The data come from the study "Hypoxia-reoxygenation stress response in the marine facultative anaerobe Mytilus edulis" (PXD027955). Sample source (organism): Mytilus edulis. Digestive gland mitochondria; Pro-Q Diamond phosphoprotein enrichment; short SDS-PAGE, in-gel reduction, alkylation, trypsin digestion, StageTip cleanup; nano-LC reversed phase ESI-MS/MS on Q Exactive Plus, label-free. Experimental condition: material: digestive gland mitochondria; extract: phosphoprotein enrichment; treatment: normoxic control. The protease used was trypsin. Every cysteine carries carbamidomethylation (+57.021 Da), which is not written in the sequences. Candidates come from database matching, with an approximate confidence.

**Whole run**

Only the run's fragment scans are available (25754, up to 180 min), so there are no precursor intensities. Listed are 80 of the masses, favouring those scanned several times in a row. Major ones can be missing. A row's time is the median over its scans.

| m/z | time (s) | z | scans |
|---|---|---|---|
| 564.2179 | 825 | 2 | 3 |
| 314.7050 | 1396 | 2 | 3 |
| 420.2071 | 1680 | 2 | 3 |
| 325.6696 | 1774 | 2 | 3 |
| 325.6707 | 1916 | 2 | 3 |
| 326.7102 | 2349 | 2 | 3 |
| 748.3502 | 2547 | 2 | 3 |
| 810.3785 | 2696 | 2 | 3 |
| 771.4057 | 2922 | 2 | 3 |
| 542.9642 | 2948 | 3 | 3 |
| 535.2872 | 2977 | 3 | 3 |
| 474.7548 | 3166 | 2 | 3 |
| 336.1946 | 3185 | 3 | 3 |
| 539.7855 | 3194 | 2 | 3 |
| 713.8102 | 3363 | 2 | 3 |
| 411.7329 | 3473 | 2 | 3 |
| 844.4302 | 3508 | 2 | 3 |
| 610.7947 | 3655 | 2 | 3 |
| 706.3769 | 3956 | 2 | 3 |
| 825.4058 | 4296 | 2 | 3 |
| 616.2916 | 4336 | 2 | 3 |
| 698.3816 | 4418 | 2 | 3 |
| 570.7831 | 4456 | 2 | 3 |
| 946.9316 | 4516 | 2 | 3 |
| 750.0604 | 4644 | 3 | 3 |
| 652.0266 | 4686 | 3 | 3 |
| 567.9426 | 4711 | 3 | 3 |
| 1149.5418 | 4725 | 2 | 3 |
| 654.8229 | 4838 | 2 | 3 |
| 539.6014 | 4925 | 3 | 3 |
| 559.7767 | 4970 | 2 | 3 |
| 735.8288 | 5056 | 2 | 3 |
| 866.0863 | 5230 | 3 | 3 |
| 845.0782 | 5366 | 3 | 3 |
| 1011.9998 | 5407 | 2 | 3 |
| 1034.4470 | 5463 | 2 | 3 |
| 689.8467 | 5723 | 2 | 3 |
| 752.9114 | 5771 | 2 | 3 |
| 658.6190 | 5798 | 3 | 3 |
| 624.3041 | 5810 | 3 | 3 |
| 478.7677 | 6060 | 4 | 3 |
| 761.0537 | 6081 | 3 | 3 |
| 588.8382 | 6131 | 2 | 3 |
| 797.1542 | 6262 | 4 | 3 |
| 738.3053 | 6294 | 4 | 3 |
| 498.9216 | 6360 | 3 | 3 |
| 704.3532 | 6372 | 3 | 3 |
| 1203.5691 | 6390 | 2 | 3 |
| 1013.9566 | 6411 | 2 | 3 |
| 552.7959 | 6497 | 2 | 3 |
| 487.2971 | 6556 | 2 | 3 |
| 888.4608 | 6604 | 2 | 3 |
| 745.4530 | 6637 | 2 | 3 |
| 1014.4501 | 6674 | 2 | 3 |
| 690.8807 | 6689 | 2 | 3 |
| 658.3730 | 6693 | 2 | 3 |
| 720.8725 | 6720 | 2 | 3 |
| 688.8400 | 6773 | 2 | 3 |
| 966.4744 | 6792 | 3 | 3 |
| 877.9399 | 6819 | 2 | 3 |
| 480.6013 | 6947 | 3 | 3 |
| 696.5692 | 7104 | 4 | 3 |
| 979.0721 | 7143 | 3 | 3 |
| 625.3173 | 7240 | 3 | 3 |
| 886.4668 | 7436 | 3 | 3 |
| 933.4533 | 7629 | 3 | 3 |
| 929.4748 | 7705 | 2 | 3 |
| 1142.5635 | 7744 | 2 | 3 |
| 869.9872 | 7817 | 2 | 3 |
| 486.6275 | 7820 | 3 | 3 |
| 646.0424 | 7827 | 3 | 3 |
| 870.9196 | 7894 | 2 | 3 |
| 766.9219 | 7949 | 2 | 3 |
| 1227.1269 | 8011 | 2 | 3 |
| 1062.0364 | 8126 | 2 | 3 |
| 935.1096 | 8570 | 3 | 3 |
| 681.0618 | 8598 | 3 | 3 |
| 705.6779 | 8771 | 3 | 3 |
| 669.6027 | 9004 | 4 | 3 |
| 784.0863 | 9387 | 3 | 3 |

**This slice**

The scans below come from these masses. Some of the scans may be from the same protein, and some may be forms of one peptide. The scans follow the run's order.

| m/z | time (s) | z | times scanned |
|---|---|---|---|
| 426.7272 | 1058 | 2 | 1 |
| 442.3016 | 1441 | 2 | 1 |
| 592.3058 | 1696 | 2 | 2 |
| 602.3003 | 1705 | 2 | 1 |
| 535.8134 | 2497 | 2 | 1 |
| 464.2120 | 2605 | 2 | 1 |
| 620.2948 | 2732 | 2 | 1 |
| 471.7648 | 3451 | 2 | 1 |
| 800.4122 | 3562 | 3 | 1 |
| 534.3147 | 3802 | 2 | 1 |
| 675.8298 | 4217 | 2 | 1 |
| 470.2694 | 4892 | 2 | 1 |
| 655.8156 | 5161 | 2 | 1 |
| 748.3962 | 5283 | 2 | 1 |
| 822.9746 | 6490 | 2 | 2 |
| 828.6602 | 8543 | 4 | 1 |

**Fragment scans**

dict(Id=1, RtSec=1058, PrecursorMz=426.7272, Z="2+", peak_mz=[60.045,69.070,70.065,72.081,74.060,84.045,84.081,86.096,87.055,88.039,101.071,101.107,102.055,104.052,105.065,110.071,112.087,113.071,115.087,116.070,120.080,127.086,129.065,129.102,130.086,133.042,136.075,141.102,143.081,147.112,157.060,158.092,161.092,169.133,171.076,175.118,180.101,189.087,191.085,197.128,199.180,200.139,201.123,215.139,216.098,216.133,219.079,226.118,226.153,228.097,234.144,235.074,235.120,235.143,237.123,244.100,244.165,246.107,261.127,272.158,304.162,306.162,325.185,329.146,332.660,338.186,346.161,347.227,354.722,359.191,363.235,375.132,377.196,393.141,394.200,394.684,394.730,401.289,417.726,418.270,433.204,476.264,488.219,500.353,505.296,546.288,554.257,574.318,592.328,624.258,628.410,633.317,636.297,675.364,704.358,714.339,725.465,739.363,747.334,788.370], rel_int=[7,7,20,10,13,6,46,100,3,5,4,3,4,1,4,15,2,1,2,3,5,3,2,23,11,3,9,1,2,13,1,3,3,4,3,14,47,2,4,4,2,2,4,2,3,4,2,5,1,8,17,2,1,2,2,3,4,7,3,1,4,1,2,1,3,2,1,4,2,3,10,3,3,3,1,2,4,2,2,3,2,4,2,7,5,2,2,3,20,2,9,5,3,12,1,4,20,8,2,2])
Matched peaks: y1 = 147.112 | y2 = 234.144 | y3 = 347.227 | y4 = 418.270 | y5 = 505.296 | y6 = 592.328 | y7 = 739.363 | b2 = 261.127 | y1-H2O = 129.102 | y1-NH3 = 130.086 | y2-H2O = 216.133 | y4-NH3++ = 201.123 | y6-H2O = 574.318 | y7-CH4SO = 675.364 | b2-CH4SO = 197.128 | b5-H2O = 488.219 | precursor-CH4SO++ = 394.730 | precursor-H2O++ = 417.726 | internal-SSA-H2O = 228.097 | internal-SSA = 246.107 | internal-SAL = 272.158 | internal-SSAL = 359.191 | internal-M[Oxidation]SSA = 393.141 | Imm-S = 60.045 | Imm-K-NH3 = 84.081 | Imm-L/I = 86.096 | Imm-K = 101.107 | Imm-M = 104.052
Suggested sequence: IM[Oxidation]SSALSK 0.99
Source protein: Dynactin subunit 1 (MEDL_2336, A0A8S3PUC1)
Likely interfering peptide: KPQVILR/2 at m/z 427.28, with y1 = 175.118 | b2 = 226.153 | y3 = 401.289 | y4 = 500.353 | y5 = 628.410 | y6 = 725.465

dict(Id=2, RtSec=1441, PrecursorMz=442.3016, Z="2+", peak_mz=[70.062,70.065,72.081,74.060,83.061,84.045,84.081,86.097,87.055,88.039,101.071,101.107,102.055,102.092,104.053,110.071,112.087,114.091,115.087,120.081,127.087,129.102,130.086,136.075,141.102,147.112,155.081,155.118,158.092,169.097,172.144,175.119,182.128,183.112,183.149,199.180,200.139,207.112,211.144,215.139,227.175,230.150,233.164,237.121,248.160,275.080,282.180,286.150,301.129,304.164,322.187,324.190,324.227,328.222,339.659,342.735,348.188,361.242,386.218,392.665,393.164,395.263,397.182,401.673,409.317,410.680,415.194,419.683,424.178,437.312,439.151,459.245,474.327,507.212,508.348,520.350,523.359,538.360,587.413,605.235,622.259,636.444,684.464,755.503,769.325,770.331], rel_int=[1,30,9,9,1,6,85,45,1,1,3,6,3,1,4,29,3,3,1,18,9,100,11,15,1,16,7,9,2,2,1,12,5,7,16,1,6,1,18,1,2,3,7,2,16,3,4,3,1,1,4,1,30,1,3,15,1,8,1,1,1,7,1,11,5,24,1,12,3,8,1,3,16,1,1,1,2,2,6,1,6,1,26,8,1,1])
Matched peaks: y1 = 147.112 | y2 = 248.160 | y3 = 361.242 | y4 = 474.327 | y5 = 587.413 | y6 = 684.464 | y6++ = 342.735 | y7 = 755.503 | b2 = 200.139 | b5 = 523.359 | b6 = 636.444 | y1-H2O = 129.102 | y1-NH3 = 130.086 | y2-H2O = 230.150 | b2-H2O = 182.128 | b2-NH3 = 183.112 | a1 = 101.107 | a2 = 172.144 | internal-API = 282.180 | internal-PIL = 324.227 | internal-LIT = 328.222 | internal-APIL = 395.263 | internal-PILI = 437.312 | internal-PILIT = 538.360 | Imm-P = 70.065 | Imm-T = 74.060 | Imm-K-NH3 = 84.081 | Imm-L/I = 86.097
Suggested sequence: KAPILITK 0.99
Source protein: proton-translocating NAD(P)(+) transhydrogenase (MEDL_67660, A0A8S3VMN0)

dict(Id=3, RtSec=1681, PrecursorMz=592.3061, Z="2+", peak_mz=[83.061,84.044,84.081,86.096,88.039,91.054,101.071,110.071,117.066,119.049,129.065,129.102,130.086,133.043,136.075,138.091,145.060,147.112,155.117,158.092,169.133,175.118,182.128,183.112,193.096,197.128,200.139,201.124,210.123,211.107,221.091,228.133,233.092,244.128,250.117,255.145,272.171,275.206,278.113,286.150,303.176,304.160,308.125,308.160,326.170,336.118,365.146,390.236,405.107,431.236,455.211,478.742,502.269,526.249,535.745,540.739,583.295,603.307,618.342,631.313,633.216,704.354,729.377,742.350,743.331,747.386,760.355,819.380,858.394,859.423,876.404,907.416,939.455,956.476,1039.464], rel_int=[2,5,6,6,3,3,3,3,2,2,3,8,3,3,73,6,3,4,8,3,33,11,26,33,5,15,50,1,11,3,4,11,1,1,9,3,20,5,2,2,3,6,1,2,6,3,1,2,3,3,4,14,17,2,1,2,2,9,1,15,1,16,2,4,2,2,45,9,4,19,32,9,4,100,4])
Matched peaks: y1 = 175.118 | y2 = 303.176 | y3 = 431.236 | y4 = 502.269 | y5 = 631.313 | y6 = 760.355 | y7 = 859.423 | y8 = 956.476 | y8++ = 478.742 | b2 = 228.133 | y1-NH3 = 158.092 | y2-NH3 = 286.150 | y6-H2O = 742.350 | y6-NH3 = 743.331 | y8-NH3 = 939.455 | b2-H2O = 210.123 | b2-NH3 = 211.107 | b3-NH3 = 308.160 | a1 = 101.071 | a2 = 200.139 | precursor-H2O++ = 583.295 | internal-VP-CO = 169.133 | internal-VP = 197.128 | internal-PVE = 326.170 | internal-PVEE = 455.211 | internal-PVEEA = 526.249 | Imm-E-H2O = 84.044
Suggested sequence: QVPVEEAQQR 0.99
Source protein: RALA (MEDL_5912, A0A8S3Q2M6)

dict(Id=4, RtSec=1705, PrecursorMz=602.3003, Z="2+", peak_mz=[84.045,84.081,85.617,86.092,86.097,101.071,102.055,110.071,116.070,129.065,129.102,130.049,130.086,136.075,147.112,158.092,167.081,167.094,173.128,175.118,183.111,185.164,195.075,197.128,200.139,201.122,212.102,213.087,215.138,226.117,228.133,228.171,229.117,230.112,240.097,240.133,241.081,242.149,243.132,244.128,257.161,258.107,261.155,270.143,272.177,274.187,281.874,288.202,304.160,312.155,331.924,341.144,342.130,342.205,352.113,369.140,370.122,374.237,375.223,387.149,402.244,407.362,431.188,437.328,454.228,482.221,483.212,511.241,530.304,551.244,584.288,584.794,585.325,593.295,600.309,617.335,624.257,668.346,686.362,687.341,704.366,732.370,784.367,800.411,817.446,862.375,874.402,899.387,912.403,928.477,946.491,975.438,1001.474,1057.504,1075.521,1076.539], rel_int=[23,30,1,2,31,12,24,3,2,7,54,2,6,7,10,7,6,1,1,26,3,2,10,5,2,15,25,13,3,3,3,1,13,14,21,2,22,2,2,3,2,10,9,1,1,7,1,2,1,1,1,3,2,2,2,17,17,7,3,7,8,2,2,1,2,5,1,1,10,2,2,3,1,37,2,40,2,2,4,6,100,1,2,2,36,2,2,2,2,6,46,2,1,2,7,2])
Matched peaks: y1 = 175.118 | y2 = 274.187 | y3 = 402.244 | y4 = 530.304 | y5 = 617.335 | y6 = 704.366 | y7 = 817.446 | y8 = 946.491 | b2 = 258.107 | b3 = 387.149 | y1-NH3 = 158.092 | y2-NH3 = 257.161 | y5-NH3 = 600.309 | y6-H2O = 686.362 | y6-NH3 = 687.341 | y8-H2O = 928.477 | b2-H2O = 240.097 | b2-NH3 = 241.081 | b3-H2O = 369.140 | b3-NH3 = 370.122 | b4-H2O = 482.221 | b8-H2O = 912.403 | a1 = 101.071 | a2 = 230.112 | precursor-H2O++ = 593.295 | internal-LS-CO = 173.128 | internal-LS-H2O = 183.111 | internal-QV-CO = 200.139 | internal-LS = 201.122 | internal-EL-CO = 215.138 | internal-QV = 228.133 | internal-EL = 243.132 | internal-SSQQ = 431.188 | Imm-E-H2O = 84.045 | Imm-L/I = 86.097 | Imm-E = 102.055
Suggested sequence: QEELSSQQVR 0.99
Source protein: Dynactin subunit 1 (MEDL_2336, A0A8S3PUC1)

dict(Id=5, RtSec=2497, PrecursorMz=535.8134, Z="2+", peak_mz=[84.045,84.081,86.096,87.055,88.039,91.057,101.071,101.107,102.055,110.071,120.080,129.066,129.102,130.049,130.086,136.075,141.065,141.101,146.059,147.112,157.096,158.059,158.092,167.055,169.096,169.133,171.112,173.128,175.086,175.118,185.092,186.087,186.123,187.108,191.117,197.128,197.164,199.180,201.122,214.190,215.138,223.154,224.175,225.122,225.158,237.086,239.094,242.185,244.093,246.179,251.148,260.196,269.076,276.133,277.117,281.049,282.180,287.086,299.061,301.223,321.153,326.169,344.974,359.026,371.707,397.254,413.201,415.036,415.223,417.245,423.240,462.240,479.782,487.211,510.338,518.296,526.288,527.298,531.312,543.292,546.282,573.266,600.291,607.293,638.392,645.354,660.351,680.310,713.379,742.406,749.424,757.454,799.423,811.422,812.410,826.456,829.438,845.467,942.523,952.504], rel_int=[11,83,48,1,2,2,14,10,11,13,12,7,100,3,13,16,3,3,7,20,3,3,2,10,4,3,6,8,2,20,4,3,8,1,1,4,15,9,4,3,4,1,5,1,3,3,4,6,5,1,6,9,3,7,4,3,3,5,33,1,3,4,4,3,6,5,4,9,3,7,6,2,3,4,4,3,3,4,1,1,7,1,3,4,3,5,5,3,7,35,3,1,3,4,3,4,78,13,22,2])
Matched peaks: y1 = 175.118 | y3 = 417.245 | y4 = 546.282 | y5 = 645.354 | y6 = 742.406 | y6++ = 371.707 | y7 = 829.438 | y7++ = 415.223 | y8 = 942.523 | b2 = 242.185 | y1-NH3 = 158.092 | y7-H2O = 811.422 | y7-NH3 = 812.410 | b2-H2O = 224.175 | b2-NH3 = 225.158 | a1 = 101.107 | a2 = 214.190 | a3 = 301.223 | precursor-NH3++ = 527.298 | internal-PVE = 326.169 | internal-SPVE = 413.201 | Imm-E-H2O = 84.045 | Imm-K-NH3 = 84.081 | Imm-L/I = 86.096 | Imm-E = 102.055
Suggested sequence: KISPVELER 0.99
Source protein: PMPCB (MEDL_52818, A0A8S3U3K4)

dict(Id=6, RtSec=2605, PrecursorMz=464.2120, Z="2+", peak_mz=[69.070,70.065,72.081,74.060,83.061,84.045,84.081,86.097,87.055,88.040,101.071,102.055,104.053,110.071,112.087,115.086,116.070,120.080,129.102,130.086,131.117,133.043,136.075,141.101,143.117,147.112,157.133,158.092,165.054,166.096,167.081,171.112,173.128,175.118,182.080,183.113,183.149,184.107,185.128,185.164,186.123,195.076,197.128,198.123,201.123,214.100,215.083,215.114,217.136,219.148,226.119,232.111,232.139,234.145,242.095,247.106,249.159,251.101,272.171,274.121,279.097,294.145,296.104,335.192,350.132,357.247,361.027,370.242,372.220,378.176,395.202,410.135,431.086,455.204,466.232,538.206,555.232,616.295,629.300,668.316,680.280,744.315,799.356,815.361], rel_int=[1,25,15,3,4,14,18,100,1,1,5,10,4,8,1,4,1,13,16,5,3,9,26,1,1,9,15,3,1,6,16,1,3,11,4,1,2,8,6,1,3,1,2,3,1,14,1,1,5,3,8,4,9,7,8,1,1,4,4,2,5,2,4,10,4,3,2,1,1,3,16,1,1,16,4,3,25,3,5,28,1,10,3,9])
Matched peaks: y1 = 175.118 | y2 = 232.139 | y3 = 395.202 | y4 = 555.232 | y5 = 668.316 | y6 = 799.356 | y1-NH3 = 158.092 | y2-NH3 = 215.114 | y3-NH3 = 378.176 | y4-NH3 = 538.206 | b2-H2O = 242.095 | a1 = 101.071 | a2 = 232.111 | precursor-H2O++ = 455.204 | internal-LC = 274.121 | Imm-Q-NH3 = 84.045 | Imm-L/I = 86.097 | Imm-M = 104.053 | Imm-R-NH3 = 112.087 | Imm-C(cam) = 133.043 | Imm-Y = 136.075
Suggested sequence: QMLCYGR 0.99
Source protein: PMPCB (MEDL_52818, A0A8S3U3K4)

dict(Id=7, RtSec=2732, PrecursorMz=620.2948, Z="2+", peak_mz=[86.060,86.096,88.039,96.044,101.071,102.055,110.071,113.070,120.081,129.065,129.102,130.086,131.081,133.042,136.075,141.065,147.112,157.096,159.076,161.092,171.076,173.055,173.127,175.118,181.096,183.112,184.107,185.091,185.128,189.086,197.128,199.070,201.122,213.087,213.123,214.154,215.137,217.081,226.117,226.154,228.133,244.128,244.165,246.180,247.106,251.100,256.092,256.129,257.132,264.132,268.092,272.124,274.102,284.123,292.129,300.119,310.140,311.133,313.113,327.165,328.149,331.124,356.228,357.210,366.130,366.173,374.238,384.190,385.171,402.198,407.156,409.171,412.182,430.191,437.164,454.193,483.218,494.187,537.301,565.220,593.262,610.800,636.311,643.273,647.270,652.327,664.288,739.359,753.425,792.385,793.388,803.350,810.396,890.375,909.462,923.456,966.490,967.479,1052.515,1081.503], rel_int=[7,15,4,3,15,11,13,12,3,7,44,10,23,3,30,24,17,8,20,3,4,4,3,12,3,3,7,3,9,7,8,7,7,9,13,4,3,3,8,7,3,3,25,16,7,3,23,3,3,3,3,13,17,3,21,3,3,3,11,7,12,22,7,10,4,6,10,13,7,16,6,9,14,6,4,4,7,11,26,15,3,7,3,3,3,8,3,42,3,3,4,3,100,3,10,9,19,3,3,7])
Matched peaks: y1 = 147.112 | y2 = 246.180 | y3 = 374.238 | y4 = 537.301 | y5 = 652.327 | y6 = 739.359 | y7 = 810.396 | y8 = 909.462 | y9 = 966.490 | y10 = 1081.503 | b2 = 159.076 | b3 = 274.102 | b4 = 331.124 | b5 = 430.191 | y1-H2O = 129.102 | y1-NH3 = 130.086 | y3-H2O = 356.228 | y3-NH3 = 357.210 | y7-H2O = 792.385 | b2-H2O = 141.065 | b3-H2O = 256.092 | b4-H2O = 313.113 | b5-H2O = 412.182 | b6-H2O = 483.218 | a2 = 131.081 | a5 = 402.198 | internal-GV = 157.096 | internal-DG = 173.055 | internal-TD-CO = 189.086 | internal-TD-H2O = 199.070 | internal-TD = 217.081 | internal-QV = 228.133 | internal-YQ-CO = 264.132 | internal-DGV = 272.124 | internal-YQ = 292.129 | internal-SDY = 366.130 | internal-DYQ = 407.156 | internal-ASDY = 437.164 | internal-SDYQ = 494.187 | Imm-D = 88.039 | Imm-Q = 101.071 | Imm-Y = 136.075
Suggested sequence: GTDGVASDYQVK 0.99
Source protein: Dynactin subunit 1 (MEDL_2336, A0A8S3PUC1)

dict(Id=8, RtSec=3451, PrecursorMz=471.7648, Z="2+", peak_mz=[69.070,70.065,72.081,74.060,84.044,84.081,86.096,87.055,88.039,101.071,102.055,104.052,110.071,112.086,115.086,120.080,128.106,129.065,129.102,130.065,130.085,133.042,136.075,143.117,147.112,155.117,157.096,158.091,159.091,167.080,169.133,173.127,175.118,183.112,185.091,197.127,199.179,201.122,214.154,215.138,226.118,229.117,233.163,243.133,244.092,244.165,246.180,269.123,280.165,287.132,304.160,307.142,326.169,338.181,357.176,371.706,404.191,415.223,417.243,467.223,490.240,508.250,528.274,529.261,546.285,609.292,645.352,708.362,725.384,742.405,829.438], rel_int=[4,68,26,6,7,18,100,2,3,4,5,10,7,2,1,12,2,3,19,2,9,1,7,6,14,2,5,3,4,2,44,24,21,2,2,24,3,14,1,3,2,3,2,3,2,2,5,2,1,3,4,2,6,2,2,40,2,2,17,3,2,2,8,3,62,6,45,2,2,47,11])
Compared with scan 5, the neutral mass is about 128.10 Da lighter. Shared peaks include that scan's y1, y3, y4, y5, y6, y6++, y7 and y7++.
Matched peaks: y1 = 175.118 | y2 = 304.160 | y3 = 417.243 | y4 = 546.285 | y5 = 645.352 | y6 = 742.405 | y6++ = 371.706 | y7 = 829.438 | y7++ = 415.223 | b2 = 201.122 | y1-NH3 = 158.091 | y2-NH3 = 287.132 | y4-H2O = 528.274 | y4-NH3 = 529.261 | y6-NH3 = 725.384 | b2-H2O = 183.112 | b3-H2O = 280.165 | a2 = 173.127 | internal-SP-CO = 157.096 | internal-SP-H2O = 167.080 | internal-PV-CO = 169.133 | internal-SP = 185.091 | internal-PV = 197.127 | internal-EL-CO = 215.138 | internal-VE = 229.117 | internal-EL = 243.133 | internal-PVE = 326.169 | Imm-P = 70.065 | Imm-V = 72.081 | Imm-E-H2O = 84.044 | Imm-L/I = 86.096 | Imm-E = 102.055 | Imm-R-NH3 = 112.086
Suggested sequence: ISPVELER 0.99
Source protein: PMPCB (MEDL_52818, A0A8S3U3K4)

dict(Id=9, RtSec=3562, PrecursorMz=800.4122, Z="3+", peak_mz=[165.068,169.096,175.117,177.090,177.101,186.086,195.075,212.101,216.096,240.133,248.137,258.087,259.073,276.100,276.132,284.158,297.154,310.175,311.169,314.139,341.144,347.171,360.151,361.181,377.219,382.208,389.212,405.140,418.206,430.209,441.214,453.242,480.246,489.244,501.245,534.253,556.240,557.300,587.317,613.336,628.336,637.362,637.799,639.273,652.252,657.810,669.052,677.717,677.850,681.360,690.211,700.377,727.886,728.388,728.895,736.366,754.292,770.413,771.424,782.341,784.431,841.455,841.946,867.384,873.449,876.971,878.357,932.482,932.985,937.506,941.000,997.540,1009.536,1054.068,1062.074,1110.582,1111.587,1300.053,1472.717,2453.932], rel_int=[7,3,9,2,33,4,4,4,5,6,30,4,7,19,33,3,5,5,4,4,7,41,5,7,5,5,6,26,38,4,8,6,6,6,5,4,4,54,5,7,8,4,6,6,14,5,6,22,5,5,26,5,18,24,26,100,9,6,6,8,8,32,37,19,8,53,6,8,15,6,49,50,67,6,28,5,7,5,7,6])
Matched peaks: y1 = 175.117 | y6 = 613.336 | y14++ = 727.886 | y15++ = 784.431 | y16++ = 841.455 | y17++ = 876.971 | y18++ = 941.000 | y19++ = 997.540 | b2 = 276.100 | b3 = 405.140 | y18-NH3++ = 932.482 | b2-CH4SO = 212.101 | b2-H2O = 258.087 | b2-NH3 = 259.073 | b3-CH4SO = 341.144 | y14++ M+1 = 728.388 | y14++ M+2 = 728.895 | y18-NH3++ M+1 = 932.985
Suggested sequence: M[Oxidation]QELQANITTVQAANRPGGQVR with an M+1 precursor 0.90
Source protein: Dynactin subunit 1 (MEDL_2336, A0A8S3PUC1)

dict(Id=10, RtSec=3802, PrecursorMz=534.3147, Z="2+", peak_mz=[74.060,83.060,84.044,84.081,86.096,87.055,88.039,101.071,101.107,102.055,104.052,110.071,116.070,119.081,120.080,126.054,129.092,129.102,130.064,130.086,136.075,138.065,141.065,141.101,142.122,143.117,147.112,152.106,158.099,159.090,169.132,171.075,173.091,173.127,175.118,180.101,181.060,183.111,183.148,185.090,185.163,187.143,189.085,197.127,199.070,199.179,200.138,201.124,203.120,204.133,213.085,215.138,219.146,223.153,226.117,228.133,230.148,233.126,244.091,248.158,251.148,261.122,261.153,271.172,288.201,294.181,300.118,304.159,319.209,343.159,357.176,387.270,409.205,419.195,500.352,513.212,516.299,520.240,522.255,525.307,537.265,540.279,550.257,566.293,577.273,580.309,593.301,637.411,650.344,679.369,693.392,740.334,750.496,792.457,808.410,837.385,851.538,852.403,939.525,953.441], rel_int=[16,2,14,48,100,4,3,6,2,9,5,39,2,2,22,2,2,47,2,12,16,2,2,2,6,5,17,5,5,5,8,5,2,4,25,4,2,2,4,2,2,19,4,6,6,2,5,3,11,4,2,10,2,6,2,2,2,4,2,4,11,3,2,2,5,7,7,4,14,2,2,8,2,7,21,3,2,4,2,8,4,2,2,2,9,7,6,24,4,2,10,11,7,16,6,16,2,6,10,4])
Matched peaks: y1 = 175.118 | y2 = 304.159 | y4 = 580.309 | y5 = 693.392 | y6 = 792.457 | y7 = 939.525 | a1 = 101.107 | precursor-H2O++ = 525.307 | Imm-E-H2O = 84.044 | Imm-K-NH3 = 84.081 | Imm-L/I = 86.096 | Imm-E = 102.055 | Imm-F = 120.080 | Imm-Y = 136.075
Suggested sequence: KFVIYIER 0.95
Source protein: Dynactin subunit 1 (MEDL_2336, A0A8S3PUC1)

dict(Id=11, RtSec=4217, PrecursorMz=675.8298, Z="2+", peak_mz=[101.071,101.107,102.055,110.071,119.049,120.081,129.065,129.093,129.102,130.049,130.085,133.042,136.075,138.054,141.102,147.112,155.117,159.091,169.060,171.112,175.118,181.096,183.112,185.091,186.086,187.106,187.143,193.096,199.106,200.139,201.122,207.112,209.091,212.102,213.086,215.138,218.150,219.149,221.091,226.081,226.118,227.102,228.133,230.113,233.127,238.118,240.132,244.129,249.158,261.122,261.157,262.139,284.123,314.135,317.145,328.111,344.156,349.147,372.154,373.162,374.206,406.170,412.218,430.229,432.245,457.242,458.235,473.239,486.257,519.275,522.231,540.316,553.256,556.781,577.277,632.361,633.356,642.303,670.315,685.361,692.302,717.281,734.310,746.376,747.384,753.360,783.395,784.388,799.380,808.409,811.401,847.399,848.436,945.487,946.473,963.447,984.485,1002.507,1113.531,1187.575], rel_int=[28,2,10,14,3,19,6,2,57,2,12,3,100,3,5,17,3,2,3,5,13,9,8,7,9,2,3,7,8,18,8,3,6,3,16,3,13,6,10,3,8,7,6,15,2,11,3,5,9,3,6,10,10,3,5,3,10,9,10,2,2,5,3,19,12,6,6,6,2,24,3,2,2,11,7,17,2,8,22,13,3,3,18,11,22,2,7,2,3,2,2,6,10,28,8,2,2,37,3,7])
Matched peaks: no ion series assigned
Suggested sequence: not identified

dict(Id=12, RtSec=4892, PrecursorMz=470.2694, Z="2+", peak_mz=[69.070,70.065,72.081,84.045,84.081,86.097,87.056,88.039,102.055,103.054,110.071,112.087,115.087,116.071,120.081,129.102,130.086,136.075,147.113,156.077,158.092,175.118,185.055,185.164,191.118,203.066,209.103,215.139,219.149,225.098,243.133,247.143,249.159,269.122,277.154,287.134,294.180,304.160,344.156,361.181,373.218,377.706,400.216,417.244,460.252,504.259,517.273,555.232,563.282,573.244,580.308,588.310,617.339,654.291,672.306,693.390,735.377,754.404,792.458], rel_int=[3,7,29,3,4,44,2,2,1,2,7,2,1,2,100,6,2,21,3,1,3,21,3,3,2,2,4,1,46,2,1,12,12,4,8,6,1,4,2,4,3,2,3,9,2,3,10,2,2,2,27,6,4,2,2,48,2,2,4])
Relative to scan 10, the neutral mass is about 128.09 Da lighter. Recurring here: that scan's y1, y2, y4, y5 and y6.
Matched peaks: y1 = 175.118 | y2 = 304.160 | y3 = 417.244 | y4 = 580.308 | y5 = 693.390 | y6 = 792.458 | b2 = 247.143 | y1-NH3 = 158.092 | y2-NH3 = 287.134 | y3-NH3 = 400.216 | y4-NH3 = 563.282 | a2 = 219.149 | internal-IE-CO = 215.139 | internal-IE = 243.133 | internal-IY-CO = 249.159 | internal-IY = 277.154 | Imm-V = 72.081 | Imm-E-H2O = 84.045 | Imm-L/I = 86.097 | Imm-E = 102.055 | Imm-R-NH3 = 112.087 | Imm-F = 120.081 | Imm-Y = 136.075
Suggested sequence: FVIYIER 0.99
Source protein: Dynactin subunit 1 (MEDL_2336, A0A8S3PUC1)

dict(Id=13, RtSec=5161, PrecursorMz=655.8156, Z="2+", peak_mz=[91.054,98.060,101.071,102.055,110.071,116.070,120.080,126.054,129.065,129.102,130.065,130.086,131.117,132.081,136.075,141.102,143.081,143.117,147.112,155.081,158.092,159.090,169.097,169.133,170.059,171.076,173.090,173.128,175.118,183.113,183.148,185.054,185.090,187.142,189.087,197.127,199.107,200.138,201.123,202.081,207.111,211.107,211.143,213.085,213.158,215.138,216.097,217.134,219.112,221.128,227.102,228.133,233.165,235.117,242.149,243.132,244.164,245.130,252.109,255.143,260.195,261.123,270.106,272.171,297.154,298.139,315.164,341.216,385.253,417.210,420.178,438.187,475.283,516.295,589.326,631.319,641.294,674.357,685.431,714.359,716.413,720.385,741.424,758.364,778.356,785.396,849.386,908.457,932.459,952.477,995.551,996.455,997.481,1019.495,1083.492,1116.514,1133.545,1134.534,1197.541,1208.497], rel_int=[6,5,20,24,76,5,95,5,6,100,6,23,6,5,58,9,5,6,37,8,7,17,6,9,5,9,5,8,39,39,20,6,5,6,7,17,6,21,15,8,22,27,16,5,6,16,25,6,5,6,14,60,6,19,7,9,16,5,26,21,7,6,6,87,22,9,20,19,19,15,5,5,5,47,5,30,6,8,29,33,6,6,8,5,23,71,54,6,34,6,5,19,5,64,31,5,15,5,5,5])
Matched peaks: y1 = 175.118 | y2 = 272.171 | y3 = 385.253 | y4 = 516.295 | y5 = 631.319 | y6 = 778.356 | y7 = 849.386 | y8 = 996.455 | y9 = 1083.492 | y10 = 1197.541 | b2 = 228.133 | b3 = 315.164 | y1-NH3 = 158.092 | y2-NH3 = 255.143 | y6-CH4SO = 714.359 | y7-CH4SO = 785.396 | y8-CH4SO = 932.459 | y9-CH4SO = 1019.495 | b2-NH3 = 211.107 | b3-H2O = 297.154 | b3-NH3 = 298.139 | a2 = 200.138 | Imm-F = 120.080
Suggested sequence: LNSFAM[Oxidation]DMIPR 0.99
Source protein: proton-translocating NAD(P)(+) transhydrogenase (MEDL_67660, A0A8S3VMN0)

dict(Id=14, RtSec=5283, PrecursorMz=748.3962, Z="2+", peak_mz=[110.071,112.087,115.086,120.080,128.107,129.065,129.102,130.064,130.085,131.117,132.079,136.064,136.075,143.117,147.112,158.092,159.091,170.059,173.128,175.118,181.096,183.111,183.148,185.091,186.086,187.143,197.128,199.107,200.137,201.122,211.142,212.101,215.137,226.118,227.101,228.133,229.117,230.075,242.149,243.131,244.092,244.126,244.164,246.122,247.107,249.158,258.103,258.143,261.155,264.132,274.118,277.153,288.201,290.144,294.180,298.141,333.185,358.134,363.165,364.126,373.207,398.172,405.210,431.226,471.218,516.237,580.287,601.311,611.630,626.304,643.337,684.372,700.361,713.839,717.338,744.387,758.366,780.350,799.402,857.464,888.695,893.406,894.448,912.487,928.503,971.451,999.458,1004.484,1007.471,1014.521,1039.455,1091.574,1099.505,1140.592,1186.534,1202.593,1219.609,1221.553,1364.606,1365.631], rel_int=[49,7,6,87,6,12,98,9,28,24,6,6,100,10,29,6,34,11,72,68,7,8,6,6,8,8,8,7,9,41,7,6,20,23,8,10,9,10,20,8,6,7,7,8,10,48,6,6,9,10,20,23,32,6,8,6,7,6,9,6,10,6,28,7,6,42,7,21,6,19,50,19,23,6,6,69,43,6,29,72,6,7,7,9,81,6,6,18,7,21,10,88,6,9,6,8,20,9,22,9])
Matched peaks: y1 = 175.118 | y2 = 288.201 | y5 = 643.337 | y6 = 744.387 | y7 = 857.464 | y8 = 928.503 | y9 = 1091.574 | y10 = 1219.609 | b2 = 277.153 | b3 = 405.210 | y1-NH3 = 158.092 | y5-NH3 = 626.304 | y10-NH3 = 1202.593 | y10-H2O++ = 601.311 | a2 = 249.158 | internal-QYA = 363.165 | Imm-R-NH3 = 112.087 | Imm-Y = 136.075
Suggested sequence: YLQYAITPEEIR 0.99
Source protein: ANPEP (MEDL_620, A0A8S3PQQ9)

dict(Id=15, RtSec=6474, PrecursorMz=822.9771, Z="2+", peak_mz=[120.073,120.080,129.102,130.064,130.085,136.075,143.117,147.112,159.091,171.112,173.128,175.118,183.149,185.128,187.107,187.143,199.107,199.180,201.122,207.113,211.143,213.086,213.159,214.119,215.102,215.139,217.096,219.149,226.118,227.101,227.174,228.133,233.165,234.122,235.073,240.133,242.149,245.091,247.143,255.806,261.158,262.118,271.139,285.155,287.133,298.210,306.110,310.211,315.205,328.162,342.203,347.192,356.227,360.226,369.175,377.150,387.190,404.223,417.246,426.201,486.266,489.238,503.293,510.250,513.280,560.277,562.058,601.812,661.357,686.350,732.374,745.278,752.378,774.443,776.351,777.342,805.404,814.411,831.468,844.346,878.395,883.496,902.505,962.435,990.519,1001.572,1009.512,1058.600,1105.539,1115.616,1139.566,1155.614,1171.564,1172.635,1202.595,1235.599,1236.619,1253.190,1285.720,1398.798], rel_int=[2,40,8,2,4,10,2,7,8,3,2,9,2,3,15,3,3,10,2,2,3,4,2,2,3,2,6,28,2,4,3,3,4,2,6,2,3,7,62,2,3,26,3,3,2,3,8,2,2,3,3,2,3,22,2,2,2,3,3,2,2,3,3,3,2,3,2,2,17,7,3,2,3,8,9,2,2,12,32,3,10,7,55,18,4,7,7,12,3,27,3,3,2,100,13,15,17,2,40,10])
Matched peaks: y1 = 175.118 | y4 = 404.223 | y5 = 503.293 | y7 = 661.357 | y8 = 774.443 | y9 = 831.468 | y10 = 902.505 | y11 = 1001.572 | y12 = 1058.600 | y13 = 1115.616 | y14 = 1172.635 | y15 = 1285.720 | y16 = 1398.798 | b2 = 247.143 | b3 = 360.226 | y5-NH3 = 486.266 | y14-NH3 = 1155.614 | a2 = 219.149 | internal-IG-CO = 143.117 | internal-IG = 171.112 | internal-LS-CO = 173.128 | internal-II-CO = 199.180 | internal-LS = 201.122 | internal-GGV = 214.119 | internal-II = 227.174 | internal-IGG = 228.133 | internal-FI-CO = 233.165 | internal-AGL = 242.149 | internal-FI = 261.158 | internal-GGGV = 271.139 | internal-IGGG = 285.155 | Imm-F = 120.080
Suggested sequence: VFIIGGGVAGLSAVGTAR 0.99
Source protein: proton-translocating NAD(P)(+) transhydrogenase (MEDL_67660, A0A8S3VMN0)

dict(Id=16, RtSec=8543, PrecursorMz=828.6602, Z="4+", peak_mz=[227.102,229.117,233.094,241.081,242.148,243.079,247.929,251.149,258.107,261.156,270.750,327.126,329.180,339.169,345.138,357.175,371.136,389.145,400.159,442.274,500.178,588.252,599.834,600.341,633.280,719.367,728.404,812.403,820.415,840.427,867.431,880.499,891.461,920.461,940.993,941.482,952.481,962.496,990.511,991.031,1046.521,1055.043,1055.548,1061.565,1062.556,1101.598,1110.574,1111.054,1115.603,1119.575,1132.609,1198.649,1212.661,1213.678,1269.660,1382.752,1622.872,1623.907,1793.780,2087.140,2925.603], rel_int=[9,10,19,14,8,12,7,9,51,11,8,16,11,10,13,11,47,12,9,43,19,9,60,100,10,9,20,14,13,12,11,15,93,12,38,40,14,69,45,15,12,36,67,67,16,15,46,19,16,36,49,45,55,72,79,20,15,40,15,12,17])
Matched peaks: y4 = 442.274 | y6 = 600.341 | y7 = 728.404 | y8 = 891.461 | y9 = 962.496 | y10 = 1061.565 | y11 = 1132.609 | y12 = 1269.660 | y13 = 1382.752 | y17++ = 940.993 | y18++ = 990.511 | y19++ = 1055.043 | b3 = 389.145 | y19-NH3++ = 1046.521 | b2-H2O = 243.079 | b3-H2O = 371.136 | b4-H2O = 500.178 | a2 = 233.094 | internal-EV = 229.117 | internal-LQ = 242.148 | internal-HL = 251.149 | internal-QE = 258.107 | internal-ETN-H2O = 327.126 | internal-TNL = 329.180 | internal-ETN = 345.138 | internal-QEV = 357.175 | internal-FDH = 400.159 | y19++ M+1 = 1055.548
Suggested sequence: EMQEVETNLQEVVFDHLHAVAYQGTPLGR with an M+1 precursor 0.80
Source protein: PMPCB (MEDL_52818, A0A8S3U3K4), if the peptide is right

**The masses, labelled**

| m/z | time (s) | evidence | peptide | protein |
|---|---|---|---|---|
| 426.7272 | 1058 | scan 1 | IM[Oxidation]SSALSK | Dynactin subunit 1 (A0A8S3PUC1) |
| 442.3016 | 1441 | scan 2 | KAPILITK | proton-translocating NAD(P)(+) transhydrogenase (A0A8S3VMN0) |
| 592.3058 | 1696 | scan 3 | QVPVEEAQQR | RALA (A0A8S3Q2M6) |
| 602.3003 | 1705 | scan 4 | QEELSSQQVR | Dynactin subunit 1 (A0A8S3PUC1) |
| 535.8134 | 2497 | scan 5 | KISPVELER | PMPCB (A0A8S3U3K4) |
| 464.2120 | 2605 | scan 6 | QMLCYGR | PMPCB (A0A8S3U3K4) |
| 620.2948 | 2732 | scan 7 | GTDGVASDYQVK | Dynactin subunit 1 (A0A8S3PUC1) |
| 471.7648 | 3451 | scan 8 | ISPVELER | PMPCB (A0A8S3U3K4) |
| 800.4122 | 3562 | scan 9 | M[Oxidation]QELQANITTVQAANRPGGQVR with an M+1 precursor | Dynactin subunit 1 (A0A8S3PUC1) |
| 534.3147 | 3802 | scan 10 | KFVIYIER | Dynactin subunit 1 (A0A8S3PUC1) |
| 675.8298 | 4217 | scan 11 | unlabelled | - |
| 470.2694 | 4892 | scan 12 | FVIYIER | Dynactin subunit 1 (A0A8S3PUC1) |
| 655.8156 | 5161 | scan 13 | LNSFAM[Oxidation]DMIPR | proton-translocating NAD(P)(+) transhydrogenase (A0A8S3VMN0) |
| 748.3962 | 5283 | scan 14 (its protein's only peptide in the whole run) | YLQYAITPEEIR | ANPEP (A0A8S3PQQ9) (rests on one peptide) |
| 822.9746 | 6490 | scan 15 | VFIIGGGVAGLSAVGTAR | proton-translocating NAD(P)(+) transhydrogenase (A0A8S3VMN0) |
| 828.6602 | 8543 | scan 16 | EMQEVETNLQEVVFDHLHAVAYQGTPLGR with an M+1 precursor (uncertain) | PMPCB (A0A8S3U3K4), if the peptide is right |

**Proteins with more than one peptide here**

- Scans 1, 4, 7, 9, 10 and 12: 6 peptides of Dynactin subunit 1 (MEDL_2336, A0A8S3PUC1). These scans cover residues 404-415, 1054-1063, 1259-1280, 1457-1464 and 1527-1534 of its 1593 residues.
- Scans 2, 13 and 15: 3 peptides of proton-translocating NAD(P)(+) transhydrogenase (MEDL_67660, A0A8S3VMN0). These scans cover residues 161-171, 219-236 and 316-323 of its 665 residues.
- Scans 5, 6 and 8: 3 peptides of PMPCB (MEDL_52818, A0A8S3U3K4). These scans cover residues 365-373 and 399-405 of its 463 residues. Scan 16 may belong here too.